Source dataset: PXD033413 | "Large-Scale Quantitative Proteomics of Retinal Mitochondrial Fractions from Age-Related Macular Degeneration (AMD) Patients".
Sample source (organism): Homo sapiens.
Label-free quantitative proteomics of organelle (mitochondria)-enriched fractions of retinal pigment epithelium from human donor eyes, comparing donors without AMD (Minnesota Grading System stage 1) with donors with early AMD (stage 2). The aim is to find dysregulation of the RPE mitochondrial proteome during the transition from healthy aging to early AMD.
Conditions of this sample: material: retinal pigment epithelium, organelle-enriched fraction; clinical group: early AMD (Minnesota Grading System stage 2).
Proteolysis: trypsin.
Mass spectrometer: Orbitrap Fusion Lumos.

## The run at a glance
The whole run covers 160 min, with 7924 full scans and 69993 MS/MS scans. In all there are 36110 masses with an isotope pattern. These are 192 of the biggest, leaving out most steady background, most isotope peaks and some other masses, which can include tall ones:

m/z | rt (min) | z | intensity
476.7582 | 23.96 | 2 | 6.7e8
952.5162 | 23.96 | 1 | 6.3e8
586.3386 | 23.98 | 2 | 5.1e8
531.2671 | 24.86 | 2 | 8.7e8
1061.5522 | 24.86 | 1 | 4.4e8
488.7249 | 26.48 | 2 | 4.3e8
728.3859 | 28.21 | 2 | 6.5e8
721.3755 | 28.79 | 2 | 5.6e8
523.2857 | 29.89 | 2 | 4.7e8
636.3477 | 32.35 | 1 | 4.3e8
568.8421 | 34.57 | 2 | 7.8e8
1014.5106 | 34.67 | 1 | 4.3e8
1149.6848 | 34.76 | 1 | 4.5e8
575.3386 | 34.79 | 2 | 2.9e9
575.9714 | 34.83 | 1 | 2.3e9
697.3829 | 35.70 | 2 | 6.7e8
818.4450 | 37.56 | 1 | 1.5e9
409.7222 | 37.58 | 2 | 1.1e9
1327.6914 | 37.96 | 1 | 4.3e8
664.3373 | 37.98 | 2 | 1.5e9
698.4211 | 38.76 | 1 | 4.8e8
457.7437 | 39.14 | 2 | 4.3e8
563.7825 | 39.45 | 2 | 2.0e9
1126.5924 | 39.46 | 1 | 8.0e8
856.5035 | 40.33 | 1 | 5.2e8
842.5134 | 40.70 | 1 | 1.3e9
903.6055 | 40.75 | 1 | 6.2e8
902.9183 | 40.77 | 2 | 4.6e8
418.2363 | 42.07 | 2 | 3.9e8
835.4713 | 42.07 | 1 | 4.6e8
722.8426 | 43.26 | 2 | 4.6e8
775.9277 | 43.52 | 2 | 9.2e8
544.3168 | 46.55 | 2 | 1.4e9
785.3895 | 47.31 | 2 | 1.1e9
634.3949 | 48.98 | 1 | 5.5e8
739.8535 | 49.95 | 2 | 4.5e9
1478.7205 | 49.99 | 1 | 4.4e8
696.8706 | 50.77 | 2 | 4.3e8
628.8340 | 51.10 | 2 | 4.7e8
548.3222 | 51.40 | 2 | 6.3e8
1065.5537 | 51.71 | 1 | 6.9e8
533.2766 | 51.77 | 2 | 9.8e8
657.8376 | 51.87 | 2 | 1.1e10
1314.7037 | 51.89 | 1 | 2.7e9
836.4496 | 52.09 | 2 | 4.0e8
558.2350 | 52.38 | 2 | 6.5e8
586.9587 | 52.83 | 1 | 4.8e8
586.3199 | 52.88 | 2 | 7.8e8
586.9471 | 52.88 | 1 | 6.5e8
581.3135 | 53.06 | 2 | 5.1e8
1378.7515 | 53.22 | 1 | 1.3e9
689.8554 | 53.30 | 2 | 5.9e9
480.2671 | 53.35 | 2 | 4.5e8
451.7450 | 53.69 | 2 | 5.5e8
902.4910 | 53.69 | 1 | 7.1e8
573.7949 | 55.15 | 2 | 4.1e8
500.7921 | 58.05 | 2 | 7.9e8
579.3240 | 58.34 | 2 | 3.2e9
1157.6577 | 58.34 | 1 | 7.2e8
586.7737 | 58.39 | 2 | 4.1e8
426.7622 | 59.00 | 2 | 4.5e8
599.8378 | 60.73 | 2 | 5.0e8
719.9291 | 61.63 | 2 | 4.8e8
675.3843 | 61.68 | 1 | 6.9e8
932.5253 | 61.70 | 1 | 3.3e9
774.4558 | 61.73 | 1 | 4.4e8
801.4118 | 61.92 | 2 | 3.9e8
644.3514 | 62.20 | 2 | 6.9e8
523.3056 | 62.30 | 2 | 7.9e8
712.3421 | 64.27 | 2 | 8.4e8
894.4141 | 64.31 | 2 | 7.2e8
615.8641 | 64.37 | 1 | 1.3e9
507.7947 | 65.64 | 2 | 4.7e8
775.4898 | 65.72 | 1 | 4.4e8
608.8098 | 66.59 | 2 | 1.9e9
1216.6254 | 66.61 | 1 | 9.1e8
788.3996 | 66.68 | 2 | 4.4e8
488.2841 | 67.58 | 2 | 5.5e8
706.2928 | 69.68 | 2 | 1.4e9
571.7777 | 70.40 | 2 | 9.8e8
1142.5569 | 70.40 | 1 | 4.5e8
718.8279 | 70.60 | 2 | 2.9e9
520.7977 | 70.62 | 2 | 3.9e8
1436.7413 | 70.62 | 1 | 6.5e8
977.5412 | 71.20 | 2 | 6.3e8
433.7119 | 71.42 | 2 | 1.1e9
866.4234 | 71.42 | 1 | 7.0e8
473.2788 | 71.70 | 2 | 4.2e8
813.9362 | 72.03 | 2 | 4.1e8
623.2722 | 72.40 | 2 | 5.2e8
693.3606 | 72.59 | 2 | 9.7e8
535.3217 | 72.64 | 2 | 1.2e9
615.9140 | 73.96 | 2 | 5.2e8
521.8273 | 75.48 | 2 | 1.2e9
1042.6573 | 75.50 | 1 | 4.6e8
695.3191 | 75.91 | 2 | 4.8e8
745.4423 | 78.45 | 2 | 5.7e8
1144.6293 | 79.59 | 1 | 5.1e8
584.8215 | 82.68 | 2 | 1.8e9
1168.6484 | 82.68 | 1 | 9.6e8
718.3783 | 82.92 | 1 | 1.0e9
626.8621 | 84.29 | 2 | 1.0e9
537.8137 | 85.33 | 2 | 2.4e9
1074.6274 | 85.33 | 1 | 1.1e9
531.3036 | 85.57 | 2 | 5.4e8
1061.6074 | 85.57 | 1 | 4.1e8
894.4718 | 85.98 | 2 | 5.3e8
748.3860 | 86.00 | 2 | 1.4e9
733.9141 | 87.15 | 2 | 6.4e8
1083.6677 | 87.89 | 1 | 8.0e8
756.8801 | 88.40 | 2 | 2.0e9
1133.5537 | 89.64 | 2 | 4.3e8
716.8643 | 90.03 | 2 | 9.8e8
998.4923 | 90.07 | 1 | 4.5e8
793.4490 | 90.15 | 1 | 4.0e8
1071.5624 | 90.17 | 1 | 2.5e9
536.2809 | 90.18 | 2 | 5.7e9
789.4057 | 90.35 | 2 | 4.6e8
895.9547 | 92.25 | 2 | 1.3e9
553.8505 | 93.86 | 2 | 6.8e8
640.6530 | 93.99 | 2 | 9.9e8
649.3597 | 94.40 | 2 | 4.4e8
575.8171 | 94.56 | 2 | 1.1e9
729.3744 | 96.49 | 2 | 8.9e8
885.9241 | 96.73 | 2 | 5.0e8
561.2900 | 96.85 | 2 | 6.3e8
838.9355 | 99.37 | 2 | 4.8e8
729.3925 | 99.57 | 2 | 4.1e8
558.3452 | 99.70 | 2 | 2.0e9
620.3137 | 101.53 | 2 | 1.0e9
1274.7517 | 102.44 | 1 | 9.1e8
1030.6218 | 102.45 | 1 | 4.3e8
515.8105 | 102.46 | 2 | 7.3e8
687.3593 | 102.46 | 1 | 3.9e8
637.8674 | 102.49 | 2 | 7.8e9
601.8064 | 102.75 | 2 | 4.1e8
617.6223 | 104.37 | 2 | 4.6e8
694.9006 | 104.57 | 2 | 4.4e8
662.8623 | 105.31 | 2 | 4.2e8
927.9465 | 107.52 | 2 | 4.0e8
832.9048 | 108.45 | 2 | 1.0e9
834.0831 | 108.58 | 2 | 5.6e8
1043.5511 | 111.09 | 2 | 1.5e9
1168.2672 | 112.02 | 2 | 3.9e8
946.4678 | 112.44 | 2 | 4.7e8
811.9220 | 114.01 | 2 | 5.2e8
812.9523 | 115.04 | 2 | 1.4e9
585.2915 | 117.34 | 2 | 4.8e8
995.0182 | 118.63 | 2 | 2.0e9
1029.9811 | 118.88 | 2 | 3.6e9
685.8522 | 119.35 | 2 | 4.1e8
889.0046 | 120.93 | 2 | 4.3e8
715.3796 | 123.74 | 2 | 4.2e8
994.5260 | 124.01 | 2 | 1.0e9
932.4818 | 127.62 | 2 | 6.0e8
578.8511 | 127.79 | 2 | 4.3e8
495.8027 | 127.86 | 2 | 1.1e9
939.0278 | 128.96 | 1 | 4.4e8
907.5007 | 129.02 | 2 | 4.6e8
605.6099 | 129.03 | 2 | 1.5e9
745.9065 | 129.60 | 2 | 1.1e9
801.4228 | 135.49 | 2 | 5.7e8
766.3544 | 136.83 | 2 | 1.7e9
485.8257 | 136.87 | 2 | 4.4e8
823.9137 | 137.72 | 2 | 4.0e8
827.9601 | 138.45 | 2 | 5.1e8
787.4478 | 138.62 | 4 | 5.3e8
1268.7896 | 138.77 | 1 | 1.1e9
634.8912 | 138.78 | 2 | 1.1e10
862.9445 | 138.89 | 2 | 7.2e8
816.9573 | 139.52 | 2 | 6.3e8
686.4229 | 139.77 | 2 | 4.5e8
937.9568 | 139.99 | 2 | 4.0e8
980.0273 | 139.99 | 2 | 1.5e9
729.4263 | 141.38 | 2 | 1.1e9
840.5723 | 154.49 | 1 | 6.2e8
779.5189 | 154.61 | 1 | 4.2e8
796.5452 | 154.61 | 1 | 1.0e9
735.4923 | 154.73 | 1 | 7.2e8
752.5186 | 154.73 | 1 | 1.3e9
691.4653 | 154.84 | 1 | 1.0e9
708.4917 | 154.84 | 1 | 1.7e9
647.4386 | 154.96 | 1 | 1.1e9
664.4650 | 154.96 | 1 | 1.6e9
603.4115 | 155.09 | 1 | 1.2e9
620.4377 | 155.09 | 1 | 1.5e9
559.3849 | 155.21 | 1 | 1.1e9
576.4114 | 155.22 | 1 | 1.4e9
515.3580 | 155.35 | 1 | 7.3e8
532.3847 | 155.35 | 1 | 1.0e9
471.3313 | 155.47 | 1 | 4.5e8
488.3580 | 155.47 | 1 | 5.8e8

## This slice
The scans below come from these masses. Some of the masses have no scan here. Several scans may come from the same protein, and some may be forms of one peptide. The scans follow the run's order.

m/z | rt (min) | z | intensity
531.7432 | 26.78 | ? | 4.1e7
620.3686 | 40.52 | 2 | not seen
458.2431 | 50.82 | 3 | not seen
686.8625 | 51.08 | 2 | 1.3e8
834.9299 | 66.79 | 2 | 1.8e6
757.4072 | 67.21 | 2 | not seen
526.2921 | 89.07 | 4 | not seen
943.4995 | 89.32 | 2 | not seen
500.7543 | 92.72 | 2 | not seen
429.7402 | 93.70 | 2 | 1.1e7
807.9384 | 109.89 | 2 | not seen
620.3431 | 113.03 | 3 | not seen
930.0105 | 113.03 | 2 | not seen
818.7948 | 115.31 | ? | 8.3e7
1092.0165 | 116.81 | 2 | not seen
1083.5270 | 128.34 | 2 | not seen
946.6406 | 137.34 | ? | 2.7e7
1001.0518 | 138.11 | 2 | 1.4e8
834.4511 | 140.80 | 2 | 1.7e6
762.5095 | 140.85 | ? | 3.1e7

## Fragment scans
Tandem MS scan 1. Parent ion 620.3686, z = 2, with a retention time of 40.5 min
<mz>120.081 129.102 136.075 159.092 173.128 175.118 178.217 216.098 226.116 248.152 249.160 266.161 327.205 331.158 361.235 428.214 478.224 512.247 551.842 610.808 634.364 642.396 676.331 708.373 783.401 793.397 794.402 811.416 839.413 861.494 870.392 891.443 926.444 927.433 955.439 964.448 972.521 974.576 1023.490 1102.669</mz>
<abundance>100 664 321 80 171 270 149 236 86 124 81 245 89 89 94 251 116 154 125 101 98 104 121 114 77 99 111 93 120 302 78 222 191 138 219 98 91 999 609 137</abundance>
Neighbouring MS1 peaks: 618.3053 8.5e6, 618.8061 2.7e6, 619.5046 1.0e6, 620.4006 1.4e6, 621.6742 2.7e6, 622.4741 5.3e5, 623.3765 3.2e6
Sequence: HKLQVFQALR
Certainty: 99%
Protein: GDH/6PGL endoplasmic bifunctional protein (H6PD, O95479)
Identified fragments:
* 974.576 = y8
* 861.494 = y7
* 175.118 = y1
* 266.161 = b2
* 1102.669 = y9
* 551.842 = y9^2+
* 248.152 = b2-H2O
* 120.081 = imm F
* 634.364 = y5
* 361.235 = b3-H2O

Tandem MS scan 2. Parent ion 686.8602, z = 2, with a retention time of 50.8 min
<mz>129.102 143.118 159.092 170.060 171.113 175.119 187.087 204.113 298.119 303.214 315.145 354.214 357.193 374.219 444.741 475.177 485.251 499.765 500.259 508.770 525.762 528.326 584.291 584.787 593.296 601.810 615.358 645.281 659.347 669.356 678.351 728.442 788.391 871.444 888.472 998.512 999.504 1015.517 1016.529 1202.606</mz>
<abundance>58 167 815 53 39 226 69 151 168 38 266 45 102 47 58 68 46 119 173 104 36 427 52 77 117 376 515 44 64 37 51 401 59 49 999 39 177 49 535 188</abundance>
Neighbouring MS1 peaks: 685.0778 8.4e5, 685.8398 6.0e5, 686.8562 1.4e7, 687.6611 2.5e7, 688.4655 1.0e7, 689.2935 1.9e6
Sequence: GIWQC[+57.0215]LSPQKR
Certainty: 99%
Protein: RPE-retinal G protein-coupled receptor (RGR, P47804)
Identified fragments:
* 888.472 = y7
* 159.092 = imm W
* 1016.529 = y8
* 615.358 = y5
* 528.326 = y4
* 728.442 = y6
* 601.810 = y9^2+
* 315.145 = int(WQ)
* 175.119 = y1
* 1202.606 = y9
* 999.504 = y8-NH3
* 500.259 = y8-NH3^2+
* 143.118 = a2
* 499.765 = y8-H2O^2+
* 593.296 = y9-NH3^2+
* 508.770 = y8^2+
* 357.193 = b3
* 475.177 = int(WQC[+57.0215])
* 444.741 = y7^2+
* 678.351 = parent-NH3^2+
* 871.444 = y7-NH3
* 485.251 = b4
* 354.214 = int(PQK)
* 645.281 = b5
* 171.113 = b2
* 998.512 = y8-H2O
* 303.214 = y2

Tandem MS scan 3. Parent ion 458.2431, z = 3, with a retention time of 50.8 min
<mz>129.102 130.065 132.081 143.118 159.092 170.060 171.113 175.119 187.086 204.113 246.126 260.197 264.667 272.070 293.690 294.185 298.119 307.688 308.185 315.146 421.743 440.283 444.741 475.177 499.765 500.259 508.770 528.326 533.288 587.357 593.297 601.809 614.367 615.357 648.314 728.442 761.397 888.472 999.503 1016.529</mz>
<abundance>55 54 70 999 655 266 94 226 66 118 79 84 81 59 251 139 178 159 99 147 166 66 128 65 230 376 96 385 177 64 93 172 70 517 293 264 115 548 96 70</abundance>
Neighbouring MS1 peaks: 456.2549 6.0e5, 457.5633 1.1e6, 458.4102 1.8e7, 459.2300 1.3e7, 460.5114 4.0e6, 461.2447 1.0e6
Same neutral mass as scan 2, in a different charge state and at about the same time. The peaks in common include scan 2's y4, y5, y6, y7, y7^2+, y8, y8^2+ and y9^2+.
Sequence: GIWQC[+57.0215]LSPQKR
Certainty: 99%
Protein: RPE-retinal G protein-coupled receptor (RGR, P47804)
Identified fragments:
* 143.118 = a2
* 159.092 = imm W
* 888.472 = y7
* 615.357 = y5
* 528.326 = y4
* 500.259 = y8-NH3^2+
* 728.442 = y6
* 499.765 = y8-H2O^2+
* 175.119 = y1
* 601.809 = y9^2+
* 315.146 = int(WQ)
* 444.741 = y7^2+
* 308.185 = y5^2+
* 999.503 = y8-NH3
* 508.770 = y8^2+
* 171.113 = b2
* 593.297 = y9-NH3^2+
* 264.667 = y4^2+
* 1016.529 = y8
* 475.177 = int(WQC[+57.0215])

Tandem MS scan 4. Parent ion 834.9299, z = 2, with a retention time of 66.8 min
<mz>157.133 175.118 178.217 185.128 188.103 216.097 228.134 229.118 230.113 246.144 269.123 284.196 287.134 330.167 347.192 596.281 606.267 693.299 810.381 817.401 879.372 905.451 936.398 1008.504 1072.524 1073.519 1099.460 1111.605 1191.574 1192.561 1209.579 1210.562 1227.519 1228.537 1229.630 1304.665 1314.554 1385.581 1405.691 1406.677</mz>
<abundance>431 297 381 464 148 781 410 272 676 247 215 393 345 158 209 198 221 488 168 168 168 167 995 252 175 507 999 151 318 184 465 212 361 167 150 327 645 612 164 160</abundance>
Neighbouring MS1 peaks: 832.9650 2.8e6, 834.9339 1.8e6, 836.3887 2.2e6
Sequence: NTALETLHQNSITQV
Certainty: 90%
Protein: Actin-related protein 2/3 complex subunit 1A (ARPC1A, Q92747)
Identified fragments:
* 216.097 = b2
* 1209.579 = b11
* 228.134 = y2-H2O
* 287.134 = b3
* 1304.665 = b12-H2O
* 1191.574 = b11-H2O
* 229.118 = y2-NH3
* 1008.504 = b9
* 246.144 = y2
* 269.123 = b3-H2O
* 347.192 = y3
* 1192.561 = b11-NH3
* 1405.691 = b13-H2O
* 1406.677 = b13-NH3
* 330.167 = y3-NH3
* 188.103 = a2

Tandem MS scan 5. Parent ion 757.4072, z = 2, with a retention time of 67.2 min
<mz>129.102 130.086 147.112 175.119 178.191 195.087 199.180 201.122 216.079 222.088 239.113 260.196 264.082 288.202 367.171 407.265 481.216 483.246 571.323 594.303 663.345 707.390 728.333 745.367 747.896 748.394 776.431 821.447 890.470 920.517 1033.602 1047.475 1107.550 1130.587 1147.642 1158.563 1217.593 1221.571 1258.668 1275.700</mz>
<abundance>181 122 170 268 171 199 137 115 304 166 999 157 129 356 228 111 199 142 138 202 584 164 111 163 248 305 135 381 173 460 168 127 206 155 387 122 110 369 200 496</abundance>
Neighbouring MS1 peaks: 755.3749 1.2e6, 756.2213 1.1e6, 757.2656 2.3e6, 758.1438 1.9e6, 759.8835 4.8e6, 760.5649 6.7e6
Sequence: THQNIVSNAAAFLK
Certainty: 99%
Protein: Long-chain-fatty-acid--CoA ligase 5 (ACSL5, Q9ULC5)
Identified fragments:
* 239.113 = b2
* 1275.700 = y12
* 920.517 = y9
* 1147.642 = y11
* 821.447 = y8
* 748.394 = parent-H2O^2+
* 367.171 = b3
* 1107.550 = b11
* 594.303 = b5
* 1258.668 = y12-NH3
* 481.216 = b4
* 129.102 = y1-H2O
* 147.112 = y1
* 1033.602 = y10
* 260.196 = y2
* 483.246 = b9^2+
* 130.086 = y1-NH3
* 407.265 = y3

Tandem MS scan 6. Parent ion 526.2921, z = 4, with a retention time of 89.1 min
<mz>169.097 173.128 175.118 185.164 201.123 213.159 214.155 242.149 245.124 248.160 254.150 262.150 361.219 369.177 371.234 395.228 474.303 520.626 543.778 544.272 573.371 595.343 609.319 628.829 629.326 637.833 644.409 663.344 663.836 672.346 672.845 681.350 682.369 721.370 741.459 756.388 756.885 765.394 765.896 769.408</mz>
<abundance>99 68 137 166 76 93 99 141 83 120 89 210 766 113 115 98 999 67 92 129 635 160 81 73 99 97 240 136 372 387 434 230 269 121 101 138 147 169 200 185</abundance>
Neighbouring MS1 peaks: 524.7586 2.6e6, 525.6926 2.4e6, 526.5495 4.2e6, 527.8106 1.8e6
Sequence: QLVFHIGHGDLGSPAVLVSR
Certainty: 99%
Protein: GDH/6PGL endoplasmic bifunctional protein (H6PD, O95479)
Identified fragments:
* 474.303 = y4
* 361.219 = y3
* 573.371 = y5
* 672.845 = b13-H2O^2+ 13C
* 672.346 = b13-H2O^2+
* 644.409 = y6
* 681.350 = b13^2+
* 262.150 = y2
* 765.896 = b15^2+ 13C
* 765.394 = b15^2+
* 185.164 = int(LV-CO)
* 756.885 = b15-NH3^2+
* 242.149 = b2
* 756.388 = b15-H2O^2+
* 175.118 = y1
* 544.272 = b10-NH3^2+
* 371.234 = y7^2+
* 741.459 = y7
* 169.097 = int(PA)
* 214.155 = a2
* 629.326 = b12-NH3^2+
* 637.833 = b12^2+
* 213.159 = int(LV)
* 543.778 = b10-H2O^2+
* 245.124 = y2-NH3
* 609.319 = b11^2+
* 628.829 = b12-H2O^2+

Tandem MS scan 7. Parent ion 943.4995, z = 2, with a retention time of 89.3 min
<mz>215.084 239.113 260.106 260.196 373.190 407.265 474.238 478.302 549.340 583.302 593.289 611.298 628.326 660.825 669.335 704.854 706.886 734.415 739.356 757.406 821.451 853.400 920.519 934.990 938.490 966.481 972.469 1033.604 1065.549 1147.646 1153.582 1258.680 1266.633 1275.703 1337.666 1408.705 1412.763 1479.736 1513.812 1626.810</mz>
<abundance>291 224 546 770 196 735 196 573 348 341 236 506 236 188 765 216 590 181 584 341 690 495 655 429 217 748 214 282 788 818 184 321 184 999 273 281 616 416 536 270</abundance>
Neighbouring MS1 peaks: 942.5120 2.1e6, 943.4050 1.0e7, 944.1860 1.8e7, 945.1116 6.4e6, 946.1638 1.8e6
Compared with scan 5, this peptide measures about 372.18 Da heavier. The peaks in common include that scan's y2, y3, y8, y9, y10, y11 and y12. Moved by the same mass, divided by the ion's charge: scan 5's b2 to 611.298 (b6 here), b3 to 739.356 (b7 here), b4 to 853.400 (b8 here), b5 to 966.481 (b9 here), b9^2+ to 669.335 (b13^2+ here).
Sequence: GAMITHQNIVSNAAAFLK
Certainty: 99%
Protein: Long-chain-fatty-acid--CoA ligase 5 (ACSL5, Q9ULC5)
Identified fragments:
* 1275.703 = y12
* 1147.646 = y11
* 1065.549 = b10
* 260.196 = y2
* 669.335 = b13^2+
* 966.481 = b9
* 407.265 = y3
* 821.451 = y8
* 920.519 = y9
* 1412.763 = y13
* 706.886 = y13^2+
* 739.356 = b7
* 478.302 = y4
* 260.106 = b3
* 1513.812 = y14
* 611.298 = b6
* 853.400 = b8
* 934.990 = parent-NH3^2+
* 1479.736 = b15
* 549.340 = y5
* 757.406 = y14^2+
* 583.302 = a6
* 1258.680 = y12-NH3
* 1033.604 = y10
* 1408.705 = b14
* 1337.666 = b13
* 1626.810 = b16
* 593.289 = b6-H2O
* 239.113 = int(TH)
* 938.490 = a9
* 704.854 = b14^2+
* 373.190 = b4
* 474.238 = b5
* 660.825 = b13-NH3^2+
* 1266.633 = b12
* 734.415 = y7

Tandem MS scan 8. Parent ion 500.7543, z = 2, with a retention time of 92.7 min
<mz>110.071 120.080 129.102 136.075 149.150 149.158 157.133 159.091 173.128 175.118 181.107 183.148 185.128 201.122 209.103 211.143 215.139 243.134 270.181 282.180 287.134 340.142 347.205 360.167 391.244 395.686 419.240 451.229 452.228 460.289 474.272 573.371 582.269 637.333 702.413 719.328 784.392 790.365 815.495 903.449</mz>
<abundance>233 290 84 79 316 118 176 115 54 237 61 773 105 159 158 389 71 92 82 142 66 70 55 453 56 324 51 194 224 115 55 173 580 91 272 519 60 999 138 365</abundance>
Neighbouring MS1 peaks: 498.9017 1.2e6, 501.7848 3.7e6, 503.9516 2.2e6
Sequence: PLAHMFER
Certainty: 99%
Protein: Long-chain-fatty-acid--CoA ligase 5 (ACSL5, Q9ULC5) (or a close relative)
Identified fragments:
* 790.365 = y6
* 183.148 = a2
* 582.269 = y4
* 719.328 = y5
* 360.167 = y5^2+
* 211.143 = b2
* 903.449 = y7
* 395.686 = y6^2+
* 120.080 = imm F
* 175.118 = y1
* 110.071 = imm H
* 452.228 = y7^2+
* 451.229 = y3
* 157.133 = int(LA-CO)
* 209.103 = int(AH)
* 282.180 = b3
* 185.128 = int(LA)
* 340.142 = int(AHM)
* 287.134 = y2-NH3
* 181.107 = int(AH-CO)
* 391.244 = a4
* 419.240 = b4

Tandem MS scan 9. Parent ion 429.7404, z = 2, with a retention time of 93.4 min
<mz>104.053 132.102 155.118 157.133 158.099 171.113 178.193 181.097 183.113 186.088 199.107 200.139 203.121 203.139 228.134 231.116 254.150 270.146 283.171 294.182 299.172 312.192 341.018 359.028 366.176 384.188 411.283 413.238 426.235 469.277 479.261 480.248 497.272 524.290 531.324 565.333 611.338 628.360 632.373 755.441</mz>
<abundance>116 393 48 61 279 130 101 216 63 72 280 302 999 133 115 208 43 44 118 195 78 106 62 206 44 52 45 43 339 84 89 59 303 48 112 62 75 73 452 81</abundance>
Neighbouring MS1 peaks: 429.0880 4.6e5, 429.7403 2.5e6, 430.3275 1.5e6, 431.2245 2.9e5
Sequence: MVPTINAI
Certainty: 95%
Protein: RPE-retinal G protein-coupled receptor (RGR, P47804)
Identified fragments:
* 203.121 = a2
* 132.102 = y1
* 426.235 = int(PTIN)
* 497.272 = int(PTINA)
* 231.116 = b2
* 294.182 = int(PTI-H2O)
* 203.139 = y2
* 104.053 = imm M
* 531.324 = y5
* 312.192 = int(PTI)
* 299.172 = y3-H2O
* 611.338 = y6-NH3
* 628.360 = y6
* 524.290 = b5-H2O
* 413.238 = y4-NH3

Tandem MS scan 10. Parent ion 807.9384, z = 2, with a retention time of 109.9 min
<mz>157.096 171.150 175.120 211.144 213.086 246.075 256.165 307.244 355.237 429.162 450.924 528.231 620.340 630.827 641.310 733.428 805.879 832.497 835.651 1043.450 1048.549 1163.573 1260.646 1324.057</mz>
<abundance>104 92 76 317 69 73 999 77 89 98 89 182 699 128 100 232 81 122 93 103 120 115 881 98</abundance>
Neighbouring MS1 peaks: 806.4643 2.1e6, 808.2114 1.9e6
Sequence: GVVVPDTDVLPSFAAK
Certainty: 99%
Protein: Long-chain-fatty-acid--CoA ligase 5 (ACSL5, Q9ULC5)
Identified fragments:
* 256.165 = b3
* 1260.646 = y12
* 620.340 = y6
* 211.144 = int(LP)
* 733.428 = y7
* 528.231 = int(PDTDV)
* 630.827 = y12^2+
* 832.497 = y8
* 1048.549 = y10
* 1163.573 = y11
* 157.096 = b2
* 641.310 = int(PDTDVL)
* 429.162 = int(PDTD)
* 355.237 = b4
* 213.086 = int(PD)

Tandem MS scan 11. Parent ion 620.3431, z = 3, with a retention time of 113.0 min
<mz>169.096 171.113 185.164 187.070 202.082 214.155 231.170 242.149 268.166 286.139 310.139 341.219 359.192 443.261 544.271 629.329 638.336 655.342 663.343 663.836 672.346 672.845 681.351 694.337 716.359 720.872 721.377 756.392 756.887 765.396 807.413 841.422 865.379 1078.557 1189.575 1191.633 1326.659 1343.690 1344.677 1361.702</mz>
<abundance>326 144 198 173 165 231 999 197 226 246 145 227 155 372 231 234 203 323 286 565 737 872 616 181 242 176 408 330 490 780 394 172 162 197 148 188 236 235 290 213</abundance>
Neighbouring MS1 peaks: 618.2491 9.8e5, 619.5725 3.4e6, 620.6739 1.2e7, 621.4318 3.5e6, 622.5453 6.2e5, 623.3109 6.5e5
Against scan 6, this peptide measures about 243.13 Da lighter. Shared peaks include scan 6's b2, b13^2+ and b15^2+. Moved by the same mass: scan 6's y4 to 231.170 (y2 here).
Sequence: QLVFHIGHGDLGSPAVLV
Certainty: 65%
Protein: GDH/6PGL endoplasmic bifunctional protein (H6PD, O95479), if the peptide is right
Identified fragments:
* 231.170 = y2
* 672.845 = b13-NH3^2+
* 765.396 = b15^2+
* 672.346 = b13-H2O^2+
* 681.351 = b13^2+
* 756.887 = b15-NH3^2+
* 756.392 = b15-H2O^2+
* 169.096 = int(PA)
* 1344.677 = b13-NH3
* 286.139 = int(GDL)
* 1343.690 = b13-H2O
* 629.329 = b12-NH3^2+
* 214.155 = a2
* 544.271 = b10-NH3^2+
* 341.219 = b3
* 268.166 = int(PAV)
* 1361.702 = b13
* 242.149 = b2
* 720.872 = b14-H2O^2+
* 171.113 = int(IG)

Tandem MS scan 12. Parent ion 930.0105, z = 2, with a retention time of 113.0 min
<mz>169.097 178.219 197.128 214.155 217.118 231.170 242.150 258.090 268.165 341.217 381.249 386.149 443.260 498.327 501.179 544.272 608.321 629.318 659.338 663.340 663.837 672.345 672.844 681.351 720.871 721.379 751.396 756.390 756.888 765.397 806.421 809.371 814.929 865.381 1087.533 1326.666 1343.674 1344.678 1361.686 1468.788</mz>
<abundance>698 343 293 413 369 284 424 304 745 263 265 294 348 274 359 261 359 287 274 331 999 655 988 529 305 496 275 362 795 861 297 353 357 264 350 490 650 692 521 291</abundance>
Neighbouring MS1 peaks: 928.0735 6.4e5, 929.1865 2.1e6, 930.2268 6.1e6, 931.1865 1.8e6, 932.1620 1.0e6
Relative to scan 6, this peptide measures about 243.13 Da lighter. Shared peaks include scan 6's b2, b13^2+ and b15^2+. Shifted by that mass: scan 6's y4 to 231.170 (y2 here), y7 to 498.327 (y5 here).
Sequence: QLVFHIGHGDLGSPAVLV
Certainty: 85%
Protein: GDH/6PGL endoplasmic bifunctional protein (H6PD, O95479)
Identified fragments:
* 672.844 = b13-H2O^2+ 13C
* 765.397 = b15^2+
* 756.888 = b15-NH3^2+
* 268.165 = int(PAV)
* 169.097 = int(PA)
* 1344.678 = b13-NH3
* 672.345 = b13-H2O^2+
* 1343.674 = b13-H2O
* 681.351 = b13^2+
* 1361.686 = b13
* 721.379 = b14-H2O^2+ 13C
* 242.150 = b2
* 214.155 = a2
* 756.390 = b15-H2O^2+
* 608.321 = b5-NH3
* 814.929 = b16^2+
* 1087.533 = b10-NH3
* 720.871 = b14-H2O^2+
* 806.421 = b16-NH3^2+
* 629.318 = b12-NH3^2+
* 231.170 = y2
* 498.327 = y5
* 381.249 = int(PAVL)
* 341.217 = b3
* 544.272 = b10-NH3^2+

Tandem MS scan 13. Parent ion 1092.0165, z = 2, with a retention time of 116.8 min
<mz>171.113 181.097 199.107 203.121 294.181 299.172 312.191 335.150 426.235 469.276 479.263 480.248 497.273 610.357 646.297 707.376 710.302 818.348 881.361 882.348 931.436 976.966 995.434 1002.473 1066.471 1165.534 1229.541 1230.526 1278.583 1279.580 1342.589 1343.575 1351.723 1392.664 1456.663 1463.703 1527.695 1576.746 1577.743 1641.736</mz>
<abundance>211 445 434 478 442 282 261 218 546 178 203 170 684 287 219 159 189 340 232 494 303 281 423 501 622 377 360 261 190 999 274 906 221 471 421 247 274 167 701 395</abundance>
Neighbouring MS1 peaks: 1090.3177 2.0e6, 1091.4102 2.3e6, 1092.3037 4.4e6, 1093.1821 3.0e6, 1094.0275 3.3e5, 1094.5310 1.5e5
Sequence: MVPTINAINYALGN[+0.9840]EM[+15.9949]VC[+57.0215]R
Certainty: 95%
Protein: RPE-retinal G protein-coupled receptor (RGR, P47804)
Identified fragments:
* 1279.580 = y11-CH4SO
* 1343.575 = y11
* 1577.743 = y14-CH4SO
* 497.273 = int(PTINA)
* 1066.471 = y9
* 426.235 = int(PTIN)
* 1002.473 = y9-CH4SO
* 882.348 = y7
* 203.121 = a2
* 1392.664 = y12-CH4SO
* 294.181 = int(PTI-H2O)
* 995.434 = y8
* 1456.663 = y12
* 1641.736 = y14
* 1165.534 = y10-CH4SO
* 1229.541 = y10
* 818.348 = y7-CH4SO
* 931.436 = y8-CH4SO
* 610.357 = int(PTINAI)
* 299.172 = int(INA)
* 976.966 = y17^2+
* 1527.695 = y13
* 312.191 = int(PTI)
* 1463.703 = y13-CH4SO
* 646.297 = y5-CH4SO
* 335.150 = y2
* 710.302 = y5

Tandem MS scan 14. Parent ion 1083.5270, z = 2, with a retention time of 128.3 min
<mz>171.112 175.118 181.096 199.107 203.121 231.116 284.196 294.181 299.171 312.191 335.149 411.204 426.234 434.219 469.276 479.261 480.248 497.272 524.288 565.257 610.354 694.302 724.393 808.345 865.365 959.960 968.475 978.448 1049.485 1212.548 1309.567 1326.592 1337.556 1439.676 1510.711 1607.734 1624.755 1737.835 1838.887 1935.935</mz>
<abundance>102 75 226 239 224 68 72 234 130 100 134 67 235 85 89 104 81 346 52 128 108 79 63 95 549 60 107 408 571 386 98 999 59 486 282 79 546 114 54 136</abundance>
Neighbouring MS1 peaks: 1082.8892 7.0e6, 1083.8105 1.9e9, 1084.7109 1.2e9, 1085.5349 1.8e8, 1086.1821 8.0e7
Compared with scan 9, the neutral mass is about 1307.57 Da heavier. The peaks in common include scan 9's b2. Shifted by that mass: that scan's y1 to 1439.676 (y12 here), y2 to 1510.711 (y13 here), y5 to 1838.887 (y16 here), y6 to 1935.935 (y17 here).
Sequence: MVPTINAINYALGNEMVC[+57.0215]R
Certainty: 99%
Protein: RPE-retinal G protein-coupled receptor (RGR, P47804)
Identified fragments:
* 1326.592 = y11
* 1049.485 = y9
* 865.365 = y7
* 1624.755 = y14
* 1439.676 = y12
* 978.448 = y8
* 1212.548 = y10
* 497.272 = int(PTINA)
* 1510.711 = y13
* 199.107 = int(PT)
* 426.234 = int(PTIN)
* 294.181 = int(PTI-H2O)
* 181.096 = int(PT-H2O)
* 203.121 = a2
* 1935.935 = y17
* 335.149 = y2
* 299.171 = int(INA)
* 565.257 = y4
* 1737.835 = y15
* 610.354 = int(PTINAI)
* 968.475 = y17^2+
* 171.112 = int(LG)
* 312.191 = int(PTI)
* 1309.567 = y11-NH3
* 808.345 = y6
* 434.219 = y3
* 1607.734 = y14-NH3
* 694.302 = y5
* 175.118 = y1
* 231.116 = b2
* 411.204 = b4-H2O
* 959.960 = y17-NH3^2+
* 1838.887 = y16
* 524.288 = b5-H2O

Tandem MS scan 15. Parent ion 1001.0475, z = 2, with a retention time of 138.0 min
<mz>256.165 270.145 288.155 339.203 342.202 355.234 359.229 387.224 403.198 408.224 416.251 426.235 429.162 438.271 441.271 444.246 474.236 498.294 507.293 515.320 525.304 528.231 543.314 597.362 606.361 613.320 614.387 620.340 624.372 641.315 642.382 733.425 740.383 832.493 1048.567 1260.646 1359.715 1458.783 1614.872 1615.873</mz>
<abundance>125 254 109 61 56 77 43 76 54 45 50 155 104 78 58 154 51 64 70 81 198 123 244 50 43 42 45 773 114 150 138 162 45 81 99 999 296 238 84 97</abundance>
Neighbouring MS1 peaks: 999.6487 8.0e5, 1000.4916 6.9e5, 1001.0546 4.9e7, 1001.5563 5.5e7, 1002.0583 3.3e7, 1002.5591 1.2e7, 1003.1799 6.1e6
Against scan 10, this peptide measures about 386.22 Da heavier. Shared peaks include that scan's y6, y7, y8, y10 and y12. Shifted by that mass: scan 10's b2 to 543.314 (b6 here), b3 to 642.382 (b7 here).
Sequence: SSLVGVVVPDTDVLPSFAAK
Certainty: 99%
Protein: Long-chain-fatty-acid--CoA ligase 5 (ACSL5, Q9ULC5)
Identified fragments:
* 1260.646 = y12
* 620.340 = y6
* 1359.715 = y13
* 270.145 = b3-H2O
* 543.314 = b6
* 1458.783 = y14
* 525.304 = b6-H2O
* 733.425 = y7
* 426.235 = b5-H2O
* 444.246 = b5
* 641.315 = int(PDTDVL)
* 642.382 = b7
* 256.165 = int(VGV)
* 528.231 = int(PDTDV)
* 624.372 = b7-H2O
* 288.155 = b3
* 429.162 = int(PDTD)
* 1048.567 = y10
* 1615.873 = y16 13C
* 1614.872 = y16
* 515.320 = a6
* 832.493 = y8
* 355.234 = int(VGVV)
* 387.224 = b4
* 403.198 = int(PSFA)
* 474.236 = int(PSFAA)
* 416.251 = a5
* 614.387 = a7
* 359.229 = a4

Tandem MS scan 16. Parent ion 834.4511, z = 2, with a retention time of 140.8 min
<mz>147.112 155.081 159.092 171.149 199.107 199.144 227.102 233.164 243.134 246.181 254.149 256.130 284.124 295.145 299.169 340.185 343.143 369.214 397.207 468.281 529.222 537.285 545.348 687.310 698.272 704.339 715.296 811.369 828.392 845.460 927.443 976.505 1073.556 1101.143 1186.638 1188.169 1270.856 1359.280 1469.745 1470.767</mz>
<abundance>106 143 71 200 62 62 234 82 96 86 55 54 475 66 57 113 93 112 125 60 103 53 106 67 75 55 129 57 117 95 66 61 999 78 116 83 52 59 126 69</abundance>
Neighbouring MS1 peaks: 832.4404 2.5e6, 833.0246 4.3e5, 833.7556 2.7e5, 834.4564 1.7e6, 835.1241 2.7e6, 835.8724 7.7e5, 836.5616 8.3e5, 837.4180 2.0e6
Sequence: VVGPELPMNWWIVK
Certainty: 99%
Protein: KN motif and ankyrin repeat domain-containing protein 1 (KANK1, Q14678)
Identified fragments:
* 1073.556 = y8
* 284.124 = int(GPE)
* 227.102 = int(PE)
* 171.149 = a2
* 155.081 = int(GP)
* 715.296 = int(PMNWW)
* 1469.745 = y12
* 397.207 = int(GPEL)
* 1186.638 = y9
* 340.185 = int(PEL)
* 545.348 = y4
* 147.112 = y1
* 529.222 = int(PMNW)
* 243.134 = int(EL)
* 845.460 = y6
* 343.143 = int(PMN)
* 246.181 = y2
* 159.092 = imm W
* 199.107 = int(PE-CO)
* 199.144 = b2
* 976.505 = y7
* 254.149 = int(VGP)
* 537.285 = y8^2+

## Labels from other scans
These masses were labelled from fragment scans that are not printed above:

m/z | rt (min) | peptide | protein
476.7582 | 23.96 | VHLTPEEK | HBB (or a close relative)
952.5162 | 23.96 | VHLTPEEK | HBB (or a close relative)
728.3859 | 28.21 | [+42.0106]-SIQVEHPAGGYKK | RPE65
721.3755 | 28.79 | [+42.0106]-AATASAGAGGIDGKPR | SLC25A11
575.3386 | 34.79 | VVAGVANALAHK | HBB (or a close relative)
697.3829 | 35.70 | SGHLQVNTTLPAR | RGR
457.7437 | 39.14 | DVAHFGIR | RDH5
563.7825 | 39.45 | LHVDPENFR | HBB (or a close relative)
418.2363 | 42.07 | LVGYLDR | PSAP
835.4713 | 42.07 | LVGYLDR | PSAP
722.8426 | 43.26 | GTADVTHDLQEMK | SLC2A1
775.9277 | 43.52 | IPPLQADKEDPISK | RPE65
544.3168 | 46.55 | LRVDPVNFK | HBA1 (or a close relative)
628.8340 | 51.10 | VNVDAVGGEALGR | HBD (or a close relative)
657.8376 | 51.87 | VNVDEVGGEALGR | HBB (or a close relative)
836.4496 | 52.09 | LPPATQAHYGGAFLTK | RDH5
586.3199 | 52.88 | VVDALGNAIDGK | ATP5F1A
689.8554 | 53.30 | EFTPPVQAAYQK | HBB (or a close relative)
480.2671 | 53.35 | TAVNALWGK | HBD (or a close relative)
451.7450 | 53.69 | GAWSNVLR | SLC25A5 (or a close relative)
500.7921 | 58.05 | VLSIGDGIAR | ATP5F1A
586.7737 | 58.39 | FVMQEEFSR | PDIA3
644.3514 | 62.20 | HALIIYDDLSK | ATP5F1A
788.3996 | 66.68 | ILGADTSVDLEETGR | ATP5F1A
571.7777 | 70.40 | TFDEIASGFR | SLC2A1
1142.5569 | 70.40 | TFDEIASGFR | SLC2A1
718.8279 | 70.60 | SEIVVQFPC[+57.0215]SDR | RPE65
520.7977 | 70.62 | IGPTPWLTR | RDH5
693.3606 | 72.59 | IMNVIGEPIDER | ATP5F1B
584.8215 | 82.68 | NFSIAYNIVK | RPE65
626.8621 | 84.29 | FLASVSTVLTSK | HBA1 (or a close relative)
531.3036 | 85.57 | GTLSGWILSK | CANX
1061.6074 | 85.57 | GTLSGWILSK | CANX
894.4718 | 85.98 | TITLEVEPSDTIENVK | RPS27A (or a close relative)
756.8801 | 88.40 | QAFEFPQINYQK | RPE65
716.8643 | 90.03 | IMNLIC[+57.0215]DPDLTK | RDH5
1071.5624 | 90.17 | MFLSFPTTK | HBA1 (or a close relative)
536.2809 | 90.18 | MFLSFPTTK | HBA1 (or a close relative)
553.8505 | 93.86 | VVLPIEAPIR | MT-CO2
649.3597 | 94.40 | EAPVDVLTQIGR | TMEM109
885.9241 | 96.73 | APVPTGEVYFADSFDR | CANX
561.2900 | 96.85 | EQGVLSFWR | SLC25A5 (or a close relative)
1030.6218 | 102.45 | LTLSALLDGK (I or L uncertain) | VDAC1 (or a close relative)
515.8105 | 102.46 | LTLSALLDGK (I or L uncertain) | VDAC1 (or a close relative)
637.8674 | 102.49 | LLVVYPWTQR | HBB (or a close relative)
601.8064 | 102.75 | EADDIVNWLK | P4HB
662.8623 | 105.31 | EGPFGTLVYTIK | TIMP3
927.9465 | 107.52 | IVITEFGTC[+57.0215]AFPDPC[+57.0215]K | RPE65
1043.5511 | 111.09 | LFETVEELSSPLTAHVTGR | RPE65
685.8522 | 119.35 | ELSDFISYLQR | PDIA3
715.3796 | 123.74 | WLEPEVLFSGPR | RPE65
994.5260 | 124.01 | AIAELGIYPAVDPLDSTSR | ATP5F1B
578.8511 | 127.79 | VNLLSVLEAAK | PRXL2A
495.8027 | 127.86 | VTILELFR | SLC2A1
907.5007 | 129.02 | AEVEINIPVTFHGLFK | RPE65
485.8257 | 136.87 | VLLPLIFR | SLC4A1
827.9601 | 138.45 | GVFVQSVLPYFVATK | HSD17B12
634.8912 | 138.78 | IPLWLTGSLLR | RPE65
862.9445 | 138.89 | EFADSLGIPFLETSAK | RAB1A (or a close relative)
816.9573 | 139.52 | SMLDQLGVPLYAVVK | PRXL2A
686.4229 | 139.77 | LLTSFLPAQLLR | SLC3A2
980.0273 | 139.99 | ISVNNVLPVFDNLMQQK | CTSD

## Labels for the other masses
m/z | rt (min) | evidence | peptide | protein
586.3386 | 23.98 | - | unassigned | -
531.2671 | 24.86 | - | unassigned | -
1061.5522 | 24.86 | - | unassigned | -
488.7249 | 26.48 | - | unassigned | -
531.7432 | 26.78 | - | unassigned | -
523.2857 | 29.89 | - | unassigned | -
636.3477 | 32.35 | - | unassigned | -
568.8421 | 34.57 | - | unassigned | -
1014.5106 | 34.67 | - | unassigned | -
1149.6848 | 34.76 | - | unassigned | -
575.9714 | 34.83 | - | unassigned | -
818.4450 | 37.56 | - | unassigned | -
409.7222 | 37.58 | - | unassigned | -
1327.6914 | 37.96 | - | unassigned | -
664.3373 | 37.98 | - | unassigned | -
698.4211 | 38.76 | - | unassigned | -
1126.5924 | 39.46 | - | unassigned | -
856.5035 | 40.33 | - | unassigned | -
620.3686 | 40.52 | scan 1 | HKLQVFQALR | H6PD
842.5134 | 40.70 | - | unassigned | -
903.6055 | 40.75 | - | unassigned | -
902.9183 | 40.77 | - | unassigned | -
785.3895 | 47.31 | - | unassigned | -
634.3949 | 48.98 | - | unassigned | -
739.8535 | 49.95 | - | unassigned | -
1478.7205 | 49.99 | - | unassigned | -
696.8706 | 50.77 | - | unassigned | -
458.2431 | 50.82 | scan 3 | GIWQC[+57.0215]LSPQKR | RGR
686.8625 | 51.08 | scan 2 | GIWQC[+57.0215]LSPQKR | RGR
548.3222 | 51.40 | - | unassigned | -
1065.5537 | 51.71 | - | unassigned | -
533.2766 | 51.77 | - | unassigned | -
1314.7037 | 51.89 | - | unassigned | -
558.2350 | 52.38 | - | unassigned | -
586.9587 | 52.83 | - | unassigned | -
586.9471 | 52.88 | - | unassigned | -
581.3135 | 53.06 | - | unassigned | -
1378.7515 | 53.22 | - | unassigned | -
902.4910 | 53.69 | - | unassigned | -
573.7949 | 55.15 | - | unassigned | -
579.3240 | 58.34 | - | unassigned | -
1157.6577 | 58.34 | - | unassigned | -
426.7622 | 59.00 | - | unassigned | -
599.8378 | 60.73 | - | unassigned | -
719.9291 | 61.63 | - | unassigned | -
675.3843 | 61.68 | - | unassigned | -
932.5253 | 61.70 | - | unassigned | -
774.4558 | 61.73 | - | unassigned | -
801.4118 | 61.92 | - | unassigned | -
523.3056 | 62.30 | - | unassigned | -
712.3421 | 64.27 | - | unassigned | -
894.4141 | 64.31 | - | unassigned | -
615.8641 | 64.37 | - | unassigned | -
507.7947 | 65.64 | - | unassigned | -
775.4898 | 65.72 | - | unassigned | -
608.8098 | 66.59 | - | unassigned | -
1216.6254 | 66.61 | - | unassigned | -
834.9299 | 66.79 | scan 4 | NTALETLHQNSITQV | ARPC1A
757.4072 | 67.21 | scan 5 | THQNIVSNAAAFLK | ACSL5
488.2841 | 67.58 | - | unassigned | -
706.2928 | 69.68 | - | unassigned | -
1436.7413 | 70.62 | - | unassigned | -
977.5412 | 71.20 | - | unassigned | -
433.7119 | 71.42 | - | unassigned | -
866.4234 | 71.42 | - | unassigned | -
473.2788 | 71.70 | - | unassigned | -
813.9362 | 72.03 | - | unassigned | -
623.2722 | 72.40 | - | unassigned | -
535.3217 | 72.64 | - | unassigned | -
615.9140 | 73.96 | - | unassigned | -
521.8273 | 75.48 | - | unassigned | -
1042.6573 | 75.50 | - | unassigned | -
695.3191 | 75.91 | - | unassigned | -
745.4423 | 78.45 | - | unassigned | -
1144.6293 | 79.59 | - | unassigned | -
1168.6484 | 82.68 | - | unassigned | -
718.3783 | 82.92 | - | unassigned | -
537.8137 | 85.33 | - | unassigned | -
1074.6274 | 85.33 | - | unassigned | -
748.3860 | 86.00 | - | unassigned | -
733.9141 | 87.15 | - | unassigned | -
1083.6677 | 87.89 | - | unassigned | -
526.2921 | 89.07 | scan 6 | QLVFHIGHGDLGSPAVLVSR | H6PD
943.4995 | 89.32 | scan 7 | GAMITHQNIVSNAAAFLK | ACSL5
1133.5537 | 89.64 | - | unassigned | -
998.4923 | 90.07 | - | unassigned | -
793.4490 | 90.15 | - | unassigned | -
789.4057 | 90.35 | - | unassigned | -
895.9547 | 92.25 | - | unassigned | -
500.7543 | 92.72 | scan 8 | PLAHMFER | ACSL5 (or a close relative)
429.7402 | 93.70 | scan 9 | MVPTINAI | RGR
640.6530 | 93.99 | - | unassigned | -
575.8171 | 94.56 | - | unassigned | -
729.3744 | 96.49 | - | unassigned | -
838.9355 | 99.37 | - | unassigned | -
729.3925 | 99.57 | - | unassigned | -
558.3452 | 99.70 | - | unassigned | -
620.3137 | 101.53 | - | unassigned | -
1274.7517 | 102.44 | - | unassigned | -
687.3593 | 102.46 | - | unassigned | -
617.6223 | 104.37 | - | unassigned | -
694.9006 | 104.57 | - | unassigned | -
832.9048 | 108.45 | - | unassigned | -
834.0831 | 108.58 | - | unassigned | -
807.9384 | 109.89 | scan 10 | GVVVPDTDVLPSFAAK | ACSL5
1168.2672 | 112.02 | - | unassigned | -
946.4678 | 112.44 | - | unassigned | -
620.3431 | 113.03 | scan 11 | QLVFHIGHGDLGSPAVLV (uncertain) | H6PD, if the peptide is right
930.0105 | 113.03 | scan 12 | QLVFHIGHGDLGSPAVLV | H6PD
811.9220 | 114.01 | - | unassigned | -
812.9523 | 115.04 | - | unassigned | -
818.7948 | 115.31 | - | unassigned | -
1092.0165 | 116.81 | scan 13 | MVPTINAINYALGN[+0.9840]EM[+15.9949]VC[+57.0215]R | RGR
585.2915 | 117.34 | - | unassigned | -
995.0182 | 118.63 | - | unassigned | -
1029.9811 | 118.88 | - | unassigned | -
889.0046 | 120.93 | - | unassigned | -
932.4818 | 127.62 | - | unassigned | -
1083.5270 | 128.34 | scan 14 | MVPTINAINYALGNEMVC[+57.0215]R | RGR
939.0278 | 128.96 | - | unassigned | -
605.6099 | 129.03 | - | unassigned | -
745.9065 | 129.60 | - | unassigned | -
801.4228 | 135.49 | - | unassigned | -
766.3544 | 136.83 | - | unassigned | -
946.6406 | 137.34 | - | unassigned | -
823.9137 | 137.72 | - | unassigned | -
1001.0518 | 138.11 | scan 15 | SSLVGVVVPDTDVLPSFAAK | ACSL5
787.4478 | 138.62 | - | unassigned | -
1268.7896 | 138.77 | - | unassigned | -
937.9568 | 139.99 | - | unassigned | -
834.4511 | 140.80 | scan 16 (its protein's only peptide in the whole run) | VVGPELPMNWWIVK | KANK1 (rests on one peptide)
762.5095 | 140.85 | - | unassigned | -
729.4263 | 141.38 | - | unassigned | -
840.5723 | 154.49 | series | likely a PEG-type polymer or detergent, one of a series with steps of C2H4O | -
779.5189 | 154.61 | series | likely a PEG-type polymer or detergent, one of a series with steps of C2H4O | -
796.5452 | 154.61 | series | likely a PEG-type polymer or detergent, one of a series with steps of C2H4O | -
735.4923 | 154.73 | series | likely a PEG-type polymer or detergent, one of a series with steps of C2H4O | -
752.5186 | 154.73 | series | likely a PEG-type polymer or detergent, one of a series with steps of C2H4O | -
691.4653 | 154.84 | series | likely a PEG-type polymer or detergent, one of a series with steps of C2H4O | -
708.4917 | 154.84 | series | likely a PEG-type polymer or detergent, one of a series with steps of C2H4O | -
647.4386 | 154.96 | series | likely a PEG-type polymer or detergent, one of a series with steps of C2H4O | -
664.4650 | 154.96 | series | likely a PEG-type polymer or detergent, one of a series with steps of C2H4O | -
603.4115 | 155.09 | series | likely a PEG-type polymer or detergent, one of a series with steps of C2H4O | -
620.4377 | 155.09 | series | likely a PEG-type polymer or detergent, one of a series with steps of C2H4O | -
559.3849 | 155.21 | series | likely a PEG-type polymer or detergent, one of a series with steps of C2H4O | -
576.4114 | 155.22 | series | likely a PEG-type polymer or detergent, one of a series with steps of C2H4O | -
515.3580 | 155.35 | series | likely a PEG-type polymer or detergent, one of a series with steps of C2H4O | -
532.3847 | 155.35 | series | likely a PEG-type polymer or detergent, one of a series with steps of C2H4O | -
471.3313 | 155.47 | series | likely a PEG-type polymer or detergent, one of a series with steps of C2H4O | -
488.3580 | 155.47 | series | likely a PEG-type polymer or detergent, one of a series with steps of C2H4O | -

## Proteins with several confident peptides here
- Scans 1, 6 and 12: 3 peptides of GDH/6PGL endoplasmic bifunctional protein (H6PD, O95479). These scans cover residues 292-301 and 397-416 of its 791 residues. Scan 11 may belong here too.
- Scans 2, 3, 9, 13 and 14: 3 peptides of RPE-retinal G protein-coupled receptor (RGR, P47804). These scans cover residues 256-285 of its 291 residues.
- Scans 5, 7, 8, 10 and 15: 5 peptides of Long-chain-fatty-acid--CoA ligase 5 (ACSL5, Q9ULC5). These scans cover residues 270-287, 306-313 and 580-599 of its 683 residues. 1 of the peptides could also come from a close relative.